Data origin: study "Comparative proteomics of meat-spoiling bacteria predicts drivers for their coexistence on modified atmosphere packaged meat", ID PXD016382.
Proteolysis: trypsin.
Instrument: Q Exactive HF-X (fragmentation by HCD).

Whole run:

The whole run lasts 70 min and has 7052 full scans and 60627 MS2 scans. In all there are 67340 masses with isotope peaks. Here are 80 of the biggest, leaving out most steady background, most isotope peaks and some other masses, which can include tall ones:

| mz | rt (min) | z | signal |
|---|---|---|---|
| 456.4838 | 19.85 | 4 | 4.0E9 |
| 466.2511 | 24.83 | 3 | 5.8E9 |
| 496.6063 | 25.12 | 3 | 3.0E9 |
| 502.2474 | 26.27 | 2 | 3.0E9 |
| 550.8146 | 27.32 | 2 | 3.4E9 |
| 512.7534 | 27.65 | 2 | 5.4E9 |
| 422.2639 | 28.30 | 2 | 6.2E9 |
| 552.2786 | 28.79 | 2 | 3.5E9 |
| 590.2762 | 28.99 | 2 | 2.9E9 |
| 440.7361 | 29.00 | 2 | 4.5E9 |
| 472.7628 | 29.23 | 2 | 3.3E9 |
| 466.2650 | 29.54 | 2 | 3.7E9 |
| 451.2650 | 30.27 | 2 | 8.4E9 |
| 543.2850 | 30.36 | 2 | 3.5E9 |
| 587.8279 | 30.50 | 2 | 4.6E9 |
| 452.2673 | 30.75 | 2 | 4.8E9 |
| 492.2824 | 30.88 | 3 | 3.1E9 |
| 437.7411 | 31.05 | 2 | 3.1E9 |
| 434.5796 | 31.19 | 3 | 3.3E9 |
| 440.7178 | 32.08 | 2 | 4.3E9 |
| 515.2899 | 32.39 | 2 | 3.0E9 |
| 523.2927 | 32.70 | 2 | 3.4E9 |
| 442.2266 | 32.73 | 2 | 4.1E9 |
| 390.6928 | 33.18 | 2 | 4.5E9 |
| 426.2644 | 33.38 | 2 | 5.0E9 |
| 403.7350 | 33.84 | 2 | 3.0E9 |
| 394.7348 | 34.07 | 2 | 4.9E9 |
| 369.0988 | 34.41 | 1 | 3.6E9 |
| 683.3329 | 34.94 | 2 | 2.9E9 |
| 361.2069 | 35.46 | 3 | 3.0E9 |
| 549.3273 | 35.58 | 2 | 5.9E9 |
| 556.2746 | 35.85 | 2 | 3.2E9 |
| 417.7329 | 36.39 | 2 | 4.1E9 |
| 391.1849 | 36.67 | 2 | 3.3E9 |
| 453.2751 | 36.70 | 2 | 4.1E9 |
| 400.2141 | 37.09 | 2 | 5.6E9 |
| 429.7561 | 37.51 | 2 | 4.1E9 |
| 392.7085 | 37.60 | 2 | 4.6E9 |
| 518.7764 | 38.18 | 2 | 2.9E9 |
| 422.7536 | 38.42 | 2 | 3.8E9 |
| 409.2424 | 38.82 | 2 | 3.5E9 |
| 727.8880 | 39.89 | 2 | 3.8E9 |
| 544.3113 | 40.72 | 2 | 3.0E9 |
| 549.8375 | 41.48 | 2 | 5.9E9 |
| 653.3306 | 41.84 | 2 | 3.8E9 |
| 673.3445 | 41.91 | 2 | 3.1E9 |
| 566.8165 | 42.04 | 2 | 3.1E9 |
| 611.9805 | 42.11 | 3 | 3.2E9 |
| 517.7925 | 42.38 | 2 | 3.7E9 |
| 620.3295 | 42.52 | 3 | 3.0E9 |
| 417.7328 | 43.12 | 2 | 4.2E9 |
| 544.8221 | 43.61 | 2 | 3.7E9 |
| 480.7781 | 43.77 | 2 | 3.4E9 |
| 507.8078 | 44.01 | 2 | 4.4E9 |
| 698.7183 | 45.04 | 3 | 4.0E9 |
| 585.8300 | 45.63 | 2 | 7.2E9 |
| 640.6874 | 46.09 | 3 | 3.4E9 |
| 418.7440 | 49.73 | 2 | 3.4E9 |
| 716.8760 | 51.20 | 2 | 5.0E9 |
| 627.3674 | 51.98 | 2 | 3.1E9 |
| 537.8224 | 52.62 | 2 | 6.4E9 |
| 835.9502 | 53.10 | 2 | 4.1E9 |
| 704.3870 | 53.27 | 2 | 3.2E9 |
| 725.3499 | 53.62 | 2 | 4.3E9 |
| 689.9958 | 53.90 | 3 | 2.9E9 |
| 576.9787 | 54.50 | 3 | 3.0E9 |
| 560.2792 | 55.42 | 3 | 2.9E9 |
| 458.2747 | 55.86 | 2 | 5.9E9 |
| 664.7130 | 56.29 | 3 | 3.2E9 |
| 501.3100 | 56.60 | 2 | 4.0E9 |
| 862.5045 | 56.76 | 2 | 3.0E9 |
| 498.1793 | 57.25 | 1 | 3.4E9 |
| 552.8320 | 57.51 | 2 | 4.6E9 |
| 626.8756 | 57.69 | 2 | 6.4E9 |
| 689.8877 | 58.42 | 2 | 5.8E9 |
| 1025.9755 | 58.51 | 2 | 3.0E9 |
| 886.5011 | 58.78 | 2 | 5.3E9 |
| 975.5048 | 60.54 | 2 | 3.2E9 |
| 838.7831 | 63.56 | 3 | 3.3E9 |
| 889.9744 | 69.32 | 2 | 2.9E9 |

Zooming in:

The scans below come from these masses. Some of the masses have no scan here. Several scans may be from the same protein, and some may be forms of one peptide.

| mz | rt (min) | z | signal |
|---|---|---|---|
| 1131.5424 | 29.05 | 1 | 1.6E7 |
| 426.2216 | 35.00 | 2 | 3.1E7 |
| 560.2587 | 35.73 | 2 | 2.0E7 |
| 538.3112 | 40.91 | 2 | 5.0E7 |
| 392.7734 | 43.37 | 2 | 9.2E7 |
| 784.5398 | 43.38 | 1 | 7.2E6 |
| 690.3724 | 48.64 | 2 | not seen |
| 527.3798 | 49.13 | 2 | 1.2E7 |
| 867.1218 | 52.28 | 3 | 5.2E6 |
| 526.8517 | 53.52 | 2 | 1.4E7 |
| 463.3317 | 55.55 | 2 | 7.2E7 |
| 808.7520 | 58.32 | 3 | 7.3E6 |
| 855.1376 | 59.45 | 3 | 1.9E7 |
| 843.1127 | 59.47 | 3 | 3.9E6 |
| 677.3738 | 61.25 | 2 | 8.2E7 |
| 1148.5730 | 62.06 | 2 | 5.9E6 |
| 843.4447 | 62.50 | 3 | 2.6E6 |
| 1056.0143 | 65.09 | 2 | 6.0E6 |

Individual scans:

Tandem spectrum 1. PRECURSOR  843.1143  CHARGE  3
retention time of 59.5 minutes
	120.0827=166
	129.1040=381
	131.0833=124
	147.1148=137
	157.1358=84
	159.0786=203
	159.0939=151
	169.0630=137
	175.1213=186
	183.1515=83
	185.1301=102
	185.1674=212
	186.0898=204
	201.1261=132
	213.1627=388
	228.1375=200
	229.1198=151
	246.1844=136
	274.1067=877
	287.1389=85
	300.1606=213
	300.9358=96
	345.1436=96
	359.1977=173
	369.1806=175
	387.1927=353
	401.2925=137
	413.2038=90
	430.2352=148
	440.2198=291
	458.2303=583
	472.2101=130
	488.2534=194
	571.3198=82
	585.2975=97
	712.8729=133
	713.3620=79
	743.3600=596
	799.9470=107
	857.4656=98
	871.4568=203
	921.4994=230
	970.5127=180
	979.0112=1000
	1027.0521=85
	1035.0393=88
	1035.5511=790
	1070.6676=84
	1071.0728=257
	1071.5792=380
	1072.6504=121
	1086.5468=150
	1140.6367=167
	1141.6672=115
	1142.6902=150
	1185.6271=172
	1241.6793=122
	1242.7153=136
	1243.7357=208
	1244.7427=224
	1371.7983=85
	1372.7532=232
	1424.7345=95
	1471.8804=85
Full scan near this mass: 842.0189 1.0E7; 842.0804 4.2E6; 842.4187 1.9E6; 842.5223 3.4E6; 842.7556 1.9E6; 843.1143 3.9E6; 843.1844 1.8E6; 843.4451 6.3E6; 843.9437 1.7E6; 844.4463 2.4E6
Possible identities: {"SADLAIN[Deamidated]GADLIMTGLVKPGPEMGR": "confident, 99%"}
From: CCA-adding enzyme (cca, A0AB35G0R6)
Fragment ions: 131.0833 = a2, 157.1358 = internal-LA-CO, 159.0786 = b2, 175.1213 = y1, 185.1301 = internal-LA, 185.1674 = internal-LV-CO, 201.1261 = internal-DL-CO, 213.1627 = internal-LV, 229.1198 = internal-DL, 274.1067 = b3, 300.1606 = internal-ADL, 359.1977 = a4, 369.1806 = b4-H2O, 387.1927 = b4, 430.2352 = a5, 440.2198 = b5-H2O, 458.2303 = b5, 571.3198 = b6, 743.3600 = b8, 799.9470 = y15 2+, 857.4656 = y16 2+, 871.4568 = y8, 921.4994 = y18 2+, 979.0112 = y19 2+, 1035.5511 = y20 2+, 1071.0728 = y21 2+, 1071.5792 = y21 2+ 13C, 1140.6367 = y11, 1241.6793 = y12

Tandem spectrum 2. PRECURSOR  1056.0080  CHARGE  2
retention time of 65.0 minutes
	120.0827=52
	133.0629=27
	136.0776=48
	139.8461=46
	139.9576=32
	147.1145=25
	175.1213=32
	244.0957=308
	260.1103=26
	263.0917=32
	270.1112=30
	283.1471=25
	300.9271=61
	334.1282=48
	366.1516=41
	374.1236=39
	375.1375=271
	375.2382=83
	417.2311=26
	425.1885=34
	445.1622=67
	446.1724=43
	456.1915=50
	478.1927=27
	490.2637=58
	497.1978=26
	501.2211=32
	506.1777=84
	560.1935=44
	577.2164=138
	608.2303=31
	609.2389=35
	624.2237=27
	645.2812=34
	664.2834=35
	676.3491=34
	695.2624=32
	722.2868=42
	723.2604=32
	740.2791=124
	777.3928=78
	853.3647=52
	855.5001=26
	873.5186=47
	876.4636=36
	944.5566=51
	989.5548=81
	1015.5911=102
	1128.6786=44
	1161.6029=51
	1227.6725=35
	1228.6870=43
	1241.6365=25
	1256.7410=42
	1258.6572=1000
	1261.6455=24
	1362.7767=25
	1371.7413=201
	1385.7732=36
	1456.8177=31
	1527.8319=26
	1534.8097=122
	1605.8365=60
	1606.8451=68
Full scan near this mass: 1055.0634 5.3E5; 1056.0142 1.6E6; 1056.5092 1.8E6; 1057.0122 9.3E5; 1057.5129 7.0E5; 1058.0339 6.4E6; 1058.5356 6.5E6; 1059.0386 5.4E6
Possible identities: {"DQMMAYLPGDIVTWDLSR": "probable, 90%"}
From: CCA-adding enzyme (cca, A0AB35G0R6)
Fragment ions: 136.0776 = imm(Y), 175.1213 = y1, 244.0957 = b2, 260.1103 = internal-QM, 263.0917 = internal-MM, 270.1112 = internal-PGD, 334.1282 = internal-MMA, 366.1516 = internal-MAY, 375.1375 = b3, 375.2382 = y3, 490.2637 = y4, 506.1777 = b4, 560.1935 = b5-NH3, 577.2164 = b5, 676.3491 = y5, 723.2604 = b6-NH3, 740.2791 = b6, 777.3928 = y6, 853.3647 = b7, 876.4636 = y7, 989.5548 = y8, 1161.6029 = y10, 1241.6365 = y11-NH3, 1258.6572 = y11, 1371.7413 = y12, 1534.8097 = y13, 1605.8365 = y14, 1606.8451 = y14 13C
Probable co-eluting peptide: GPWDEAAEQIAAGAVLEGTVK [z=2] - 147.1145 = y1, 456.1915 = b4, 873.5186 = y9, 944.5566 = y10, 1015.5911 = y11, 1128.6786 = y12, 1256.7410 = y13, 1385.7732 = y14, 1456.8177 = y15

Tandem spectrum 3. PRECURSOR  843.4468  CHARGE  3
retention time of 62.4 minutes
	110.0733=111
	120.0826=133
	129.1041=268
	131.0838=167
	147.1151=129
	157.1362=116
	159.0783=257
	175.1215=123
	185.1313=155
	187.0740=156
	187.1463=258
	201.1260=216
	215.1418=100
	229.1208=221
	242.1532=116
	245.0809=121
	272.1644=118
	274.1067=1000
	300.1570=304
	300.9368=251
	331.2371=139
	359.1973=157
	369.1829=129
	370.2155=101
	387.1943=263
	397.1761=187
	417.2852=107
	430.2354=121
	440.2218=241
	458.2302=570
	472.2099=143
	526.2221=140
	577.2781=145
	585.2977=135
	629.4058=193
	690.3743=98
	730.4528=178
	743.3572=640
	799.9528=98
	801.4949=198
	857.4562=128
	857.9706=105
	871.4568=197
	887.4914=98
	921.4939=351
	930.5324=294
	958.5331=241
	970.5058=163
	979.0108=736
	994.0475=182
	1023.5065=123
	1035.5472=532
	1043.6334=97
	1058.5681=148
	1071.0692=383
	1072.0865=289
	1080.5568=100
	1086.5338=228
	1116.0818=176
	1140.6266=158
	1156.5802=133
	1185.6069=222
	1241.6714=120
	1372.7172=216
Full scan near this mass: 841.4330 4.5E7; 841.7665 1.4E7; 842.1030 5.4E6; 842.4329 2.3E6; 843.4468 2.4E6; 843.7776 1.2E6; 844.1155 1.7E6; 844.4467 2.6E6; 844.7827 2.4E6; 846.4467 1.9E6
Possible identities: {"SADLAIN[Deamidated]GADLIMTGLVKPGPEMGR isolated at M+1": "probable, 90%"}
From: CCA-adding enzyme (cca, A0AB35G0R6)
Fragment ions: 131.0838 = a2, 157.1362 = internal-LA-CO, 159.0783 = b2, 175.1215 = y1, 185.1313 = internal-LA, 187.0740 = internal-AD, 201.1260 = internal-DL-CO, 229.1208 = internal-DL, 272.1644 = internal-TGL, 274.1067 = b3, 300.1570 = internal-ADL, 359.1973 = a4, 369.1829 = b4-H2O, 387.1943 = b4, 430.2354 = a5, 440.2218 = b5-H2O, 458.2302 = b5, 743.3572 = b8, 799.9528 = y15 2+, 857.4562 = y16 2+, 871.4568 = y8, 921.4939 = y18 2+, 970.5058 = y9, 979.0108 = y19 2+, 1035.5472 = y20 2+, 1071.0692 = y21 2+, 1140.6266 = y11, 1241.6714 = y12, 1372.7172 = y13

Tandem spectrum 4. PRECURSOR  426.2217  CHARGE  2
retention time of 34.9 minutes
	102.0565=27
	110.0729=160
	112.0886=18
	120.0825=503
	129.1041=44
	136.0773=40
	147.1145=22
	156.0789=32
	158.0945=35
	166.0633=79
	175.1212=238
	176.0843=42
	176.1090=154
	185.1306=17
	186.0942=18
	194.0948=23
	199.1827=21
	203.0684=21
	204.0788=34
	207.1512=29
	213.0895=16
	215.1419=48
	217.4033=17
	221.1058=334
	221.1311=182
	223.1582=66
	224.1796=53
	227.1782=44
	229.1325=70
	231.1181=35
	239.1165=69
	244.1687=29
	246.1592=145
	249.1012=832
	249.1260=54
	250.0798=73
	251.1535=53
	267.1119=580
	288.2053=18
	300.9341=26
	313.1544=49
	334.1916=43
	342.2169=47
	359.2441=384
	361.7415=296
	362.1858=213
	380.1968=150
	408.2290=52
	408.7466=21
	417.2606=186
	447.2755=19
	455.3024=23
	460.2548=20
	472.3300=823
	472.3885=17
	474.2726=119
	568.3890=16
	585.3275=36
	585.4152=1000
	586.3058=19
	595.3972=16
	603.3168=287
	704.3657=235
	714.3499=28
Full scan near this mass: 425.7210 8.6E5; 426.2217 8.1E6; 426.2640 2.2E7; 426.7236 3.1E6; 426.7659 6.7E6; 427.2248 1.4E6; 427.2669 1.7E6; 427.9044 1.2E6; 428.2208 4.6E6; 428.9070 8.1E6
Possible identities: {"FTEDALR": "confident, 99%"}
From: CCA-adding enzyme (cca, A0AB35G0R6)
Fragment ions: 102.0565 = imm(E), 112.0886 = imm(R-NH3), 120.0825 = imm(F), 158.0945 = y1-NH3, 175.1212 = y1, 221.1311 = a2, 231.1181 = b2-H2O, 249.1260 = b2, 288.2053 = y2, 342.2169 = y3-NH3, 359.2441 = y3, 474.2726 = y4, 603.3168 = y5, 704.3657 = y6

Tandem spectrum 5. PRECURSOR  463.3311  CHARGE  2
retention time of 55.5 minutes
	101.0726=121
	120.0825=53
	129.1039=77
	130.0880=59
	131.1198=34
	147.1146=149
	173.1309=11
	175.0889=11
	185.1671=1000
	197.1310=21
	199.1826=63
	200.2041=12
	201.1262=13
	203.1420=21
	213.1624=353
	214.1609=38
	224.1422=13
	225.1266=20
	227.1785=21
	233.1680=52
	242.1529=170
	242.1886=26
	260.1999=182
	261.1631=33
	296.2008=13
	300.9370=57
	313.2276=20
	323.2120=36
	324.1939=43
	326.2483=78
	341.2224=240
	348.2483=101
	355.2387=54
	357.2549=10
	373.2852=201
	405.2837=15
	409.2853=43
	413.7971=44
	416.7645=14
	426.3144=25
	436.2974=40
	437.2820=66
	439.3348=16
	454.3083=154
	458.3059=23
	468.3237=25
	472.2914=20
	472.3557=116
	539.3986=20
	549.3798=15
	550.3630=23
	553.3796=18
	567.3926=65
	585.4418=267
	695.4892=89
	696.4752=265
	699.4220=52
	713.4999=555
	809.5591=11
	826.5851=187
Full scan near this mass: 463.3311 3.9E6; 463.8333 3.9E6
Possible identities: {"VLQLVILK": "confident, 99%"}
From: Class I SAM-dependent methyltransferase (KII88_02325, A0AB35FY10)
Fragment ions: 101.0726 = imm(Q), 129.1039 = y1-H2O, 130.0880 = y1-NH3, 147.1146 = y1, 185.1671 = a2, 199.1826 = internal-IL-CO, 213.1624 = b2, 227.1785 = internal-IL, 242.1529 = internal-LQ, 242.1886 = y2-H2O, 260.1999 = y2, 313.2276 = a3, 323.2120 = b3-H2O, 324.1939 = b3-NH3, 326.2483 = internal-LVI, 341.2224 = b3, 355.2387 = internal-LQL, 357.2549 = y6 2+, 373.2852 = y3, 405.2837 = y7-NH3 2+, 413.7971 = y7 2+, 426.3144 = a4, 436.2974 = b4-H2O, 437.2820 = b4-NH3, 439.3348 = internal-LVIL, 454.3083 = b4, 472.3557 = y4, 553.3796 = b5, 585.4418 = y5, 696.4752 = y6-NH3, 713.4999 = y6, 809.5591 = y7-NH3, 826.5851 = y7

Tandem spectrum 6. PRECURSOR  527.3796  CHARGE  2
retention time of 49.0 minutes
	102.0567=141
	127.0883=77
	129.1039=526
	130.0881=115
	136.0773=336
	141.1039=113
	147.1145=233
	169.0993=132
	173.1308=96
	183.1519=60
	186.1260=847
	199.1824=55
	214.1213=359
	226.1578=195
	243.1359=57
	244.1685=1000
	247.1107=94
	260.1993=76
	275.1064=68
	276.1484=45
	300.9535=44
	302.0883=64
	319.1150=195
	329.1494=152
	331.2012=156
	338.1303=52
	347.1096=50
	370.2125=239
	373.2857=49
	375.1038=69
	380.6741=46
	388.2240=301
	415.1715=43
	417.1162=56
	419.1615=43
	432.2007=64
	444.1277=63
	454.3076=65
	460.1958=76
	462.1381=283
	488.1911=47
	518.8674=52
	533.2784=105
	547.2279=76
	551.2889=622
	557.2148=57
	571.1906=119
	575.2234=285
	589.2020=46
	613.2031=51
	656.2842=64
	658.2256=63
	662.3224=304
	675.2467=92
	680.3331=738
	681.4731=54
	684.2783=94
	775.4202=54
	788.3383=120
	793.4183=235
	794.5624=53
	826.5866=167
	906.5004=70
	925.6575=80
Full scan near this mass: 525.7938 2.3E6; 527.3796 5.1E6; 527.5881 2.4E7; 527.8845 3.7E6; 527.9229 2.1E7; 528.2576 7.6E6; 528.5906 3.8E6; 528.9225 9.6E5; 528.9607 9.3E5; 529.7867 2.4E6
Against scan 5, this peptide measures about 128.10 Da heavier. Shared peaks include scan 5's y1, y2, y3 and y7. Moved by the same mass: that scan's b5 to 681.4731 (b6 here).
Possible identities: {"KVLQLVILK": "probable, 90%"}
From: Class I SAM-dependent methyltransferase (KII88_02325, A0AB35FY10)
Fragment ions: 129.1039 = y1-H2O, 130.0881 = y1-NH3, 147.1145 = y1, 226.1578 = b4-H2O 2+, 260.1993 = y2, 373.2857 = y3, 518.8674 = precursor-NH3 2+, 681.4731 = b6, 794.5624 = b7, 826.5866 = y7, 925.6575 = y8

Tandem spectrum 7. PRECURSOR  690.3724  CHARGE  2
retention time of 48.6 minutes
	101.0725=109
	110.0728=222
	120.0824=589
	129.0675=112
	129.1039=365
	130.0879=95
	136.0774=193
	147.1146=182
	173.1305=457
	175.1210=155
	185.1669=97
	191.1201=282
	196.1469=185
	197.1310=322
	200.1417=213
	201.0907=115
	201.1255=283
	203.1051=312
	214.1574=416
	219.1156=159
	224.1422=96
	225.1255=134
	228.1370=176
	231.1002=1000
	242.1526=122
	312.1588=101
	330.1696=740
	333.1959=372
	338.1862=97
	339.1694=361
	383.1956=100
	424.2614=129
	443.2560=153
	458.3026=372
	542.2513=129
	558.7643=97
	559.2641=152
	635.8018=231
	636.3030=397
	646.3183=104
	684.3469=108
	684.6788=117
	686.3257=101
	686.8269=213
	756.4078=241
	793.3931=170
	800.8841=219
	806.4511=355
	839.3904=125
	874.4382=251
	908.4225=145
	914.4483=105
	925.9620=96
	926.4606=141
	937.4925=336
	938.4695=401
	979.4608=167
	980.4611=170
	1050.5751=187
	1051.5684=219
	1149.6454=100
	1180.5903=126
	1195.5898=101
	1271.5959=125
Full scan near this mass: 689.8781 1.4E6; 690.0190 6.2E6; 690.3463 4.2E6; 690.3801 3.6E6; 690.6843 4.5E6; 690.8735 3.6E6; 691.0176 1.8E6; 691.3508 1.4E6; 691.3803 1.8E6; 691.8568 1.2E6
Possible identities: {"TEVLMGQYPTLK": "confident, 99%"}
From: Class I SAM-dependent methyltransferase (KII88_02325, A0AB35FY10)
Fragment ions: 101.0725 = imm(Q), 129.1039 = y1-H2O, 130.0879 = y1-NH3, 136.0774 = imm(Y), 147.1146 = y1, 203.1051 = a2, 231.1002 = b2, 312.1588 = b3-H2O, 330.1696 = b3, 443.2560 = b4, 458.3026 = y4, 806.4511 = y7, 937.4925 = y8, 1050.5751 = y9, 1149.6454 = y10

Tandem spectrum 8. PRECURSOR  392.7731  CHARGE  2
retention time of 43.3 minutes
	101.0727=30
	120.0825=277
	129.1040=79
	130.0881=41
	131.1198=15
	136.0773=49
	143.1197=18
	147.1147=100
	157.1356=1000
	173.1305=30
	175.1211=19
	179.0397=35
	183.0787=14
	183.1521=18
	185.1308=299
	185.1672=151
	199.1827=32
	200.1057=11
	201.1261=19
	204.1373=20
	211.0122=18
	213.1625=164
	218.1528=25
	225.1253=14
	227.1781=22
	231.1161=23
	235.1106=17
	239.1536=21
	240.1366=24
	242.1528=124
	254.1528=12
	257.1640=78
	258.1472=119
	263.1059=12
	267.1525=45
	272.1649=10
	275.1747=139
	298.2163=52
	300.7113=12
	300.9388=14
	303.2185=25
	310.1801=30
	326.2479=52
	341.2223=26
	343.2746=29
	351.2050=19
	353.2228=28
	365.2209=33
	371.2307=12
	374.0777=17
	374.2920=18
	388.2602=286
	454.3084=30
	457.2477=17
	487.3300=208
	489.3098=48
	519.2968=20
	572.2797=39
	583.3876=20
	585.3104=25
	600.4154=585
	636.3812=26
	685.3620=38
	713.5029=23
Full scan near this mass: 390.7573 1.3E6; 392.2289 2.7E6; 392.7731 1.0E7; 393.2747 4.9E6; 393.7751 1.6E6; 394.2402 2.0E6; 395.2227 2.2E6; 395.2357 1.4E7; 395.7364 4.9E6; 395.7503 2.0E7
Possible identities: {"AILVLQK": "confident, 99%"}
From: Class I SAM-dependent methyltransferase (KII88_02325, A0AB35FY10)
Fragment ions: 101.0727 = imm(Q), 129.1040 = y1-H2O, 130.0881 = y1-NH3, 147.1147 = y1, 157.1356 = a2, 185.1308 = b2, 185.1672 = internal-LV-CO, 199.1827 = internal-IL-CO, 213.1625 = internal-LV, 227.1781 = internal-IL, 242.1528 = internal-LQ, 257.1640 = y2-H2O, 258.1472 = y2-NH3, 275.1747 = y2, 298.2163 = b3, 300.7113 = y5 2+, 326.2479 = internal-ILV, 341.2223 = internal-VLQ, 371.2307 = y3-NH3, 388.2602 = y3, 454.3084 = internal-LVLQ, 487.3300 = y4, 583.3876 = y5-NH3, 600.4154 = y5, 713.5029 = y6

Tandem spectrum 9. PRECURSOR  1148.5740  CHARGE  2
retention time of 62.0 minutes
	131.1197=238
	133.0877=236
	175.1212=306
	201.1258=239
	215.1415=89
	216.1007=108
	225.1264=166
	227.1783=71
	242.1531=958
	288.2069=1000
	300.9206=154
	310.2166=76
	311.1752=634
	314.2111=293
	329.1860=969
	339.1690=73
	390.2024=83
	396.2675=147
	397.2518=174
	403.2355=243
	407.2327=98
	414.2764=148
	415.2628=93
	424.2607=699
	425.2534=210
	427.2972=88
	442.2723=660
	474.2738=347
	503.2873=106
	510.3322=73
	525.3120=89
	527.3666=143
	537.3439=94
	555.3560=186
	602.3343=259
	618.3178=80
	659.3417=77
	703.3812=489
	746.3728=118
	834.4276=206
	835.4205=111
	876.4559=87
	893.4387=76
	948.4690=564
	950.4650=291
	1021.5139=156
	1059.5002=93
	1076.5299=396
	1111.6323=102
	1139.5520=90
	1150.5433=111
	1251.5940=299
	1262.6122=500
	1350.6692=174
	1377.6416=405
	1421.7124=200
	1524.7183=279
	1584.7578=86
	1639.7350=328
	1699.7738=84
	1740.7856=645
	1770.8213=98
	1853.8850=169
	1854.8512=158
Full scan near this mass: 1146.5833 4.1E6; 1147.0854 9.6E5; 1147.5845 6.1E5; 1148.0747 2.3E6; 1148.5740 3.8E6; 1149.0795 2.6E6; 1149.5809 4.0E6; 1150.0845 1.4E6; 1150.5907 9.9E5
Possible identities: {"IQSLITDFDWQNMTQADLR isolated at M+1": "confident, 99%"}
From: Class I SAM-dependent methyltransferase (KII88_02325, A0AB35FY10)
Fragment ions: 175.1212 = y1, 201.1258 = internal-SL, 215.1415 = internal-IT, 216.1007 = internal-QS, 225.1264 = b2-NH3, 227.1783 = internal-LI, 242.1531 = b2, 288.2069 = y2, 311.1752 = b3-H2O, 314.2111 = internal-SLI, 329.1860 = b3, 403.2355 = y3, 414.2764 = a4, 415.2628 = internal-SLIT, 424.2607 = b4-H2O, 442.2723 = b4, 474.2738 = y4, 537.3439 = b5-H2O, 555.3560 = b5, 602.3343 = y5, 703.3812 = y6, 834.4276 = y7, 948.4690 = y8, 1059.5002 = y9-NH3, 1076.5299 = y9, 1139.5520 = precursor-NH3 2+, 1262.6122 = y10, 1377.6416 = y11, 1524.7183 = y12, 1639.7350 = y13, 1740.7856 = y14, 1853.8850 = y15

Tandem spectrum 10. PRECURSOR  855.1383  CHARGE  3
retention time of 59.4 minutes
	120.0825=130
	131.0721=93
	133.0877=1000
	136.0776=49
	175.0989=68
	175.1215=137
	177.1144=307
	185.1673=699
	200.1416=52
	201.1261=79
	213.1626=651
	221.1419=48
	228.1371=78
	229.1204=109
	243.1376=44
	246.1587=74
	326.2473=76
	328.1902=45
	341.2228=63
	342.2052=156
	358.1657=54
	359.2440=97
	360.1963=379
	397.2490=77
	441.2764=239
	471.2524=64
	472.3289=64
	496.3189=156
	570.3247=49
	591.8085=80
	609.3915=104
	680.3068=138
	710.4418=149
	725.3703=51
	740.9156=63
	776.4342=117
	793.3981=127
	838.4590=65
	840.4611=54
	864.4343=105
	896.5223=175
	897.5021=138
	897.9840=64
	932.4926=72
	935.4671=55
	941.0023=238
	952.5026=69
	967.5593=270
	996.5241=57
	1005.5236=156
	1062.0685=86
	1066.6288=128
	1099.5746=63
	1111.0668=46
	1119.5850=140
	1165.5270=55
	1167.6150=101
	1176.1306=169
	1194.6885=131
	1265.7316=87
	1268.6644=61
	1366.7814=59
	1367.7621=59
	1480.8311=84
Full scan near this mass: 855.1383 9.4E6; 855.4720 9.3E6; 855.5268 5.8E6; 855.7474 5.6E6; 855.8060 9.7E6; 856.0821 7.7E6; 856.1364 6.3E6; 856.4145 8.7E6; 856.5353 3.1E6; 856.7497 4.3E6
Possible identities: {"VILDLESNQANTAQVAWTHLLAR": "confident, 99%"}
From: CCA-adding enzyme (cca, A0AB35G0R6)
Fragment ions: 175.1215 = y1, 185.1673 = a2, 200.1416 = internal-QV-CO, 201.1261 = internal-LD-CO, 213.1626 = b2, 228.1371 = internal-QV, 229.1204 = internal-LD, 243.1376 = internal-LE, 246.1587 = y2, 326.2473 = b3, 342.2052 = internal-ILD, 358.1657 = internal-DLE, 359.2440 = y3, 441.2764 = b4, 471.2524 = internal-LDLE, 472.3289 = y4, 609.3915 = y5, 710.4418 = y6, 740.9156 = y13 2+, 776.4342 = y14 2+, 840.4611 = y15 2+, 896.5223 = y7, 932.4926 = y17-NH3 2+, 941.0023 = y17 2+, 967.5593 = y8, 996.5241 = y18-H2O 2+, 1005.5236 = y18 2+, 1062.0685 = y19 2+, 1066.6288 = y9, 1111.0668 = y20-NH3 2+, 1119.5850 = y20 2+, 1167.6150 = y21-NH3 2+, 1176.1306 = y21 2+, 1194.6885 = y10, 1265.7316 = y11, 1366.7814 = y12, 1480.8311 = y13

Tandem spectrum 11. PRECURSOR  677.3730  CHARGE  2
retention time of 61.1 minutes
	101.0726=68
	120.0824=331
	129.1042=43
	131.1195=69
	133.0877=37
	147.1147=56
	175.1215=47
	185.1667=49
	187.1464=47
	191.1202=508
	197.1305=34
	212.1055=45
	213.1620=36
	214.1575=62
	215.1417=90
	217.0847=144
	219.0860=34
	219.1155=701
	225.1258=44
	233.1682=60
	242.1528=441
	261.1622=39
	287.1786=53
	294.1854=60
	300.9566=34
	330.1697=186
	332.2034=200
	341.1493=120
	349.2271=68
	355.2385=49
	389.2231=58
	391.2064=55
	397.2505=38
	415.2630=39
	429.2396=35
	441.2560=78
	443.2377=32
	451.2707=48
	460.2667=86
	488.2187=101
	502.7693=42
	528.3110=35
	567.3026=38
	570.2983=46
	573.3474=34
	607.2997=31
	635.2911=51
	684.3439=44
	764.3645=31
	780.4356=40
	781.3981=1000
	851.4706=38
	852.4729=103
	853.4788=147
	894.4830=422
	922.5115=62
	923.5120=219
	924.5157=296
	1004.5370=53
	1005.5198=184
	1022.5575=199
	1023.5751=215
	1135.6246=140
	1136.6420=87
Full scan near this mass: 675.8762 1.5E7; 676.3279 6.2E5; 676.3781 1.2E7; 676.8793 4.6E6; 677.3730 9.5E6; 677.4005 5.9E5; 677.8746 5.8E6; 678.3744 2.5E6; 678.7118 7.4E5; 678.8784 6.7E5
Possible identities: {"AFLQLPNEFFK": "confident, 99%"}
From: Class I SAM-dependent methyltransferase (KII88_02325, A0AB35FY10)
Fragment ions: 101.0726 = imm(Q), 120.0824 = imm(F), 129.1042 = y1-H2O, 147.1147 = y1, 191.1202 = a2, 212.1055 = internal-PN, 214.1575 = internal-LQ-CO, 219.1155 = b2, 233.1682 = internal-FL-CO, 242.1528 = internal-LQ, 261.1622 = internal-FL, 294.1854 = y2, 332.2034 = b3, 341.1493 = internal-PNE, 355.2385 = internal-LQL, 389.2231 = internal-FLQ, 391.2064 = y6 2+, 441.2560 = y3, 443.2377 = b4-NH3, 488.2187 = internal-PNEF, 502.7693 = y8-H2O 2+, 570.2983 = y4, 573.3474 = b5, 635.2911 = internal-PNEFF, 684.3439 = y5, 764.3645 = y6-NH3, 781.3981 = y6, 894.4830 = y7, 1004.5370 = y8-H2O, 1005.5198 = y8-NH3, 1135.6246 = y9
Probable co-eluting peptide: TDIVAATLDYLR [z=2] - 175.1215 = y1, 217.0847 = b2, 330.1697 = b3, 429.2396 = b4, 451.2707 = y3, 780.4356 = y6, 851.4706 = y7, 922.5115 = y8

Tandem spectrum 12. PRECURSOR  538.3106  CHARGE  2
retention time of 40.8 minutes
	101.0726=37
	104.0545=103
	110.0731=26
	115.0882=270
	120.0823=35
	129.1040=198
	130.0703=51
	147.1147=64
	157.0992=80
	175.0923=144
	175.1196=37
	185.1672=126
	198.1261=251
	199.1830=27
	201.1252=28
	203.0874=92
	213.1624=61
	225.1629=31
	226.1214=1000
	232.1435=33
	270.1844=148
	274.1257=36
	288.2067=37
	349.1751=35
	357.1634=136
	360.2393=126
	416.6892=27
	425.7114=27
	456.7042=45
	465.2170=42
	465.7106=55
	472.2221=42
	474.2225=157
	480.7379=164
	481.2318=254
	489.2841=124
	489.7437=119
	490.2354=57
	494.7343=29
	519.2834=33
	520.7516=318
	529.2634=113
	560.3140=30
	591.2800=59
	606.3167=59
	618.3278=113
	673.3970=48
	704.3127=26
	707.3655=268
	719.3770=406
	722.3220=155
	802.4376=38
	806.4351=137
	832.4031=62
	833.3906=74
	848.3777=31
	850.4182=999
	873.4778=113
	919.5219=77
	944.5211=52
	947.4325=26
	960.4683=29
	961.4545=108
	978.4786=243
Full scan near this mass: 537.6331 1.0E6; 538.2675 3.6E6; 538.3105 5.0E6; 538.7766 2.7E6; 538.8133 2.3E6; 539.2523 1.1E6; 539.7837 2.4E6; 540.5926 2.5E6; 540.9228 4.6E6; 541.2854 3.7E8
Possible identities: {"GVLVTSGLSDK": "probable, 90%"}
From: Gluconate:H+ symporter (KII88_07020, A0AB35FZY7)
Fragment ions: 129.1040 = a2, 147.1147 = y1, 157.0992 = b2, 270.1844 = b3, 349.1751 = y3, 519.2834 = y5, 606.3167 = y6, 707.3655 = y7, 806.4351 = y8, 919.5219 = y9
Probable co-eluting peptide: MAAELNDIAK [z=2] - 203.0874 = b2, 274.1257 = b3, 560.3140 = y5, 673.3970 = y6, 802.4376 = y7, 873.4778 = y8, 944.5211 = y9

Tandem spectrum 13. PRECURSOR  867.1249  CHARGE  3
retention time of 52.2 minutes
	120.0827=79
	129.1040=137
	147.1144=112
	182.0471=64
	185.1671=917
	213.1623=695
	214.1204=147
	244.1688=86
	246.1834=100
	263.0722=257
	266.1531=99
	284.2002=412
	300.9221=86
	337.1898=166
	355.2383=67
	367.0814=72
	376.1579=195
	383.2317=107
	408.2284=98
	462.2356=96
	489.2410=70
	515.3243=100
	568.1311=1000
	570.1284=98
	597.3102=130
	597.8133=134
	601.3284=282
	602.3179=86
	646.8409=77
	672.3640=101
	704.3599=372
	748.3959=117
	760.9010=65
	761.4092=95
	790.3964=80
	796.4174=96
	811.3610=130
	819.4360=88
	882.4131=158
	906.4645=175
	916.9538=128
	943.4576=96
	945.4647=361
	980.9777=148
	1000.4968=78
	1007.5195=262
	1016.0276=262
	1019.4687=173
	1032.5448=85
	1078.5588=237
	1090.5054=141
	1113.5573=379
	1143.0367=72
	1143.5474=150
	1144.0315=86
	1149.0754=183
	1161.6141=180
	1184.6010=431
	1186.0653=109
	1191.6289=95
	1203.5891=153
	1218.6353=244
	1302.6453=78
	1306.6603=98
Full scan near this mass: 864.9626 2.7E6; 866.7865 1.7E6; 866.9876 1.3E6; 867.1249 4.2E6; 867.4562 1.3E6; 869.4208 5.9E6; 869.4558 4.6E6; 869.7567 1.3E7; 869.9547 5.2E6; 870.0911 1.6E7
Possible identities: {"DM[Oxidation]LLNKPIHDVDIATSAFPEEVK isolated at M+1": "confident, 99%"}
From: CCA-adding enzyme (cca, A0AB35G0R6)
Fragment ions: 120.0827 = imm(F), 129.1040 = y1-H2O, 147.1144 = y1, 246.1834 = y2, 263.0722 = b2, 376.1579 = b3, 489.2410 = b4, 597.3102 = b10 2+, 597.8133 = b10 2+ 13C, 601.3284 = y5, 646.8409 = b11 2+, 704.3599 = b12 2+, 748.3959 = y6, 760.9010 = b13 2+, 761.4092 = b13 2+ 13C, 796.4174 = b14 2+, 819.4360 = y7, 906.4645 = y8, 1007.5195 = y9, 1078.5588 = y10, 1191.6289 = y11, 1306.6603 = y12

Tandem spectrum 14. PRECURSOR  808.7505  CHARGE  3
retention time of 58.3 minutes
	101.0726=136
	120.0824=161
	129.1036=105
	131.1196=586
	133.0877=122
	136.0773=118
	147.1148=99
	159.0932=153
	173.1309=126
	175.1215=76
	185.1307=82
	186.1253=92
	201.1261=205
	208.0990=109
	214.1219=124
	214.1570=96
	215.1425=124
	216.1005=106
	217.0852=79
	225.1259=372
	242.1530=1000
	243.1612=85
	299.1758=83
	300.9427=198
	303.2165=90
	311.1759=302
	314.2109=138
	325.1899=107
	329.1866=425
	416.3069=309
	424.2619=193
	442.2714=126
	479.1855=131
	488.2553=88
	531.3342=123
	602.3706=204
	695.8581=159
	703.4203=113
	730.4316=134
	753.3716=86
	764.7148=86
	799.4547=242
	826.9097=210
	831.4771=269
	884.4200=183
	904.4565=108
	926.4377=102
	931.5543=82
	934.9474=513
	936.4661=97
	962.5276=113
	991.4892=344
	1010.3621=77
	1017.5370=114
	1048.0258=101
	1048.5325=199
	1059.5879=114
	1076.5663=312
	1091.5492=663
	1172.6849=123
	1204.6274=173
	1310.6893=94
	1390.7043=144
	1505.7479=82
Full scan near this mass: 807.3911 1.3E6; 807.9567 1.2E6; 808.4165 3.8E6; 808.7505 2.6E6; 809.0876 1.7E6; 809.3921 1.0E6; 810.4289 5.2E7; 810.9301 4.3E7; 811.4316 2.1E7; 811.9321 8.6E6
Possible identities: {"IQSLITDFDWQNMTQADLRK isolated at M+1": "confident, 99%"}
From: Class I SAM-dependent methyltransferase (KII88_02325, A0AB35FY10)
Fragment ions: 101.0726 = imm(Q), 120.0824 = imm(F), 129.1036 = y1-H2O, 147.1148 = y1, 159.0932 = imm(W), 173.1309 = internal-SL-CO, 201.1261 = internal-SL, 214.1570 = a2, 215.1425 = internal-IT, 216.1005 = internal-QS, 217.0852 = internal-TD, 225.1259 = b2-NH3, 242.1530 = b2, 303.2165 = y2, 311.1759 = b3-H2O, 314.2109 = internal-SLI, 329.1866 = b3, 416.3069 = y3, 424.2619 = b4-H2O, 442.2714 = b4, 479.1855 = internal-TDFD, 531.3342 = y4, 602.3706 = y5, 695.8581 = y11 2+, 730.4316 = y6, 753.3716 = y12 2+, 826.9097 = y13 2+, 831.4771 = y7, 884.4200 = y14 2+, 926.4377 = y15-NH3 2+, 934.9474 = y15 2+, 962.5276 = y8, 991.4892 = y16 2+, 1048.0258 = y17 2+, 1048.5325 = y17 2+ 13C, 1076.5663 = y9, 1091.5492 = y18 2+, 1204.6274 = y10, 1390.7043 = y11, 1505.7479 = y12

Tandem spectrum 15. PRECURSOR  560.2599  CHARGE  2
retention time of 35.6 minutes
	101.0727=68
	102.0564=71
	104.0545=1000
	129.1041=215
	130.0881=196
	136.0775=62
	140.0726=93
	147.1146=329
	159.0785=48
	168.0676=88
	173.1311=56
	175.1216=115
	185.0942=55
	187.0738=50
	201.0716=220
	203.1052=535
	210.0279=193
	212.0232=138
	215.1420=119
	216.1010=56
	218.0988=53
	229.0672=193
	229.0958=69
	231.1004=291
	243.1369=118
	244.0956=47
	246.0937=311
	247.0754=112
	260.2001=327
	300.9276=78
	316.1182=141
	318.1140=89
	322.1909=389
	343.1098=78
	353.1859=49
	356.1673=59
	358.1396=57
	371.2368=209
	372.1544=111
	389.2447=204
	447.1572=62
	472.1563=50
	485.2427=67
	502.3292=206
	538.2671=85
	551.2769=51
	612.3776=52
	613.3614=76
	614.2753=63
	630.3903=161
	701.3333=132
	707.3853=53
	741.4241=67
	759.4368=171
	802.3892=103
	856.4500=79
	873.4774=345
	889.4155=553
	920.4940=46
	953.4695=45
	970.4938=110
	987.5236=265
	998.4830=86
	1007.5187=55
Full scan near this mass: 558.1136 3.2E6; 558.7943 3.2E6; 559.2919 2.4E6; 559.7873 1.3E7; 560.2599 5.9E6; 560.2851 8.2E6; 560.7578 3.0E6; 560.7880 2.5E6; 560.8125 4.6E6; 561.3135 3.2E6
Possible identities: {"TESTYTDFR": "confident, 99%"}
From: CCA-adding enzyme (cca, A0AB35G0R6)
Fragment ions: 102.0564 = imm(E), 136.0775 = imm(Y), 175.1216 = y1, 203.1052 = a2, 231.1004 = b2, 322.1909 = y2, 538.2671 = y4, 701.3333 = y5, 802.3892 = y6, 889.4155 = y7
Probable co-eluting peptide: MNNEQIEIK [z=2] - 147.1146 = y1, 246.0937 = b2, 260.2001 = y2, 389.2447 = y3, 502.3292 = y4, 630.3903 = y5, 759.4368 = y6, 873.4774 = y7, 987.5236 = y8

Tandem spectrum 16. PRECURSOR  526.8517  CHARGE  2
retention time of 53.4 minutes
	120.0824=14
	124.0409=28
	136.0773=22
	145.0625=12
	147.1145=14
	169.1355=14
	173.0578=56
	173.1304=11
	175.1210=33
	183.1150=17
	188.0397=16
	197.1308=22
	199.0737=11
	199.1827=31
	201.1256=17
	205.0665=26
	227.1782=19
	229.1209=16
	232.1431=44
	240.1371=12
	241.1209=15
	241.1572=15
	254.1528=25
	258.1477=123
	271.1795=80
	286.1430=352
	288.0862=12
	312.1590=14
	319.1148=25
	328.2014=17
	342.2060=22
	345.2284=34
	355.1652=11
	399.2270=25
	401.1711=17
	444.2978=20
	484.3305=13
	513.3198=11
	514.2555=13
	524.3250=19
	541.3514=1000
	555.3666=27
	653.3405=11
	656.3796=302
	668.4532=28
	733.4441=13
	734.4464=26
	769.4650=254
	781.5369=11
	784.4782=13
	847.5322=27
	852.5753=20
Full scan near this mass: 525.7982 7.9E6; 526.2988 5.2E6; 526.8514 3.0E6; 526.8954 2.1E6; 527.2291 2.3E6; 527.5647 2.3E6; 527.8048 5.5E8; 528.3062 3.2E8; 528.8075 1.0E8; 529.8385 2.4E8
Possible identities: {"VTALIAPLVR": "probable, 90%"}
From: CCA-adding enzyme (cca, A0AB35G0R6)
Fragment ions: 173.1304 = a2, 175.1210 = y1, 183.1150 = b2-H2O, 201.1256 = b2, 254.1528 = b3-H2O, 484.3305 = y4, 555.3666 = y5, 668.4532 = y6, 781.5369 = y7, 852.5753 = y8
Probable co-eluting peptide: DGLLDPVIGR [z=2] - 173.0578 = b2, 232.1431 = y2, 286.1430 = b3, 345.2284 = y3, 399.2270 = b4, 444.2978 = y4, 514.2555 = b5, 541.3514 = y5, 656.3796 = y6, 769.4650 = y7

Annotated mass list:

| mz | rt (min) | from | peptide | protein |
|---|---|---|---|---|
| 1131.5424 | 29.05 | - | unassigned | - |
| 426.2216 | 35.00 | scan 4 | FTEDALR | cca |
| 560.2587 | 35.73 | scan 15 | TESTYTDFR | cca |
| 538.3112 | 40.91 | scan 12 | GVLVTSGLSDK | Gluconate:H+ symporter (A0AB35FZY7) |
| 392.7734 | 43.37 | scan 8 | AILVLQK | Class I SAM-dependent methyltransferase (A0AB35FY10) |
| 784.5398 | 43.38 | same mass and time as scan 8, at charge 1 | AILVLQK | Class I SAM-dependent methyltransferase (A0AB35FY10) |
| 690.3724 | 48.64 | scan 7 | TEVLMGQYPTLK | Class I SAM-dependent methyltransferase (A0AB35FY10) |
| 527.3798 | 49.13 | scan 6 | KVLQLVILK | Class I SAM-dependent methyltransferase (A0AB35FY10) |
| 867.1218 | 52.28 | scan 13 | DM[Oxidation]LLNKPIHDVDIATSAFPEEVK isolated at M+1 | cca |
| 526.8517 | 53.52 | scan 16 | VTALIAPLVR | cca |
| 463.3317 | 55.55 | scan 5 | VLQLVILK | Class I SAM-dependent methyltransferase (A0AB35FY10) |
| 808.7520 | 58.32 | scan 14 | IQSLITDFDWQNMTQADLRK isolated at M+1 | Class I SAM-dependent methyltransferase (A0AB35FY10) |
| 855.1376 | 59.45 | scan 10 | VILDLESNQANTAQVAWTHLLAR | cca |
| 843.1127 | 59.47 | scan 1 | SADLAIN[Deamidated]GADLIMTGLVKPGPEMGR | cca |
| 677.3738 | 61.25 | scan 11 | AFLQLPNEFFK | Class I SAM-dependent methyltransferase (A0AB35FY10) |
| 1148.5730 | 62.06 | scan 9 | IQSLITDFDWQNMTQADLR isolated at M+1 | Class I SAM-dependent methyltransferase (A0AB35FY10) |
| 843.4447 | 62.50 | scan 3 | SADLAIN[Deamidated]GADLIMTGLVKPGPEMGR isolated at M+1 | cca |
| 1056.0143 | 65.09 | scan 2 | DQMMAYLPGDIVTWDLSR | cca |

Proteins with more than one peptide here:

- Scans 1, 2, 3, 4, 10, 13, 15 and 16: 7 peptides of CCA-adding enzyme (cca, A0AB35G0R6). These scans cover residues 36-58, 90-98, 156-162, 223-263, 287-296 and 345-369 of its 403 residues.
- Scans 5, 6, 7, 8, 9, 11 and 14: 7 peptides of Class I SAM-dependent methyltransferase (KII88_02325, A0AB35FY10). These scans cover residues 59-86, 270-280, 287-293 and 300-311 of its 336 residues.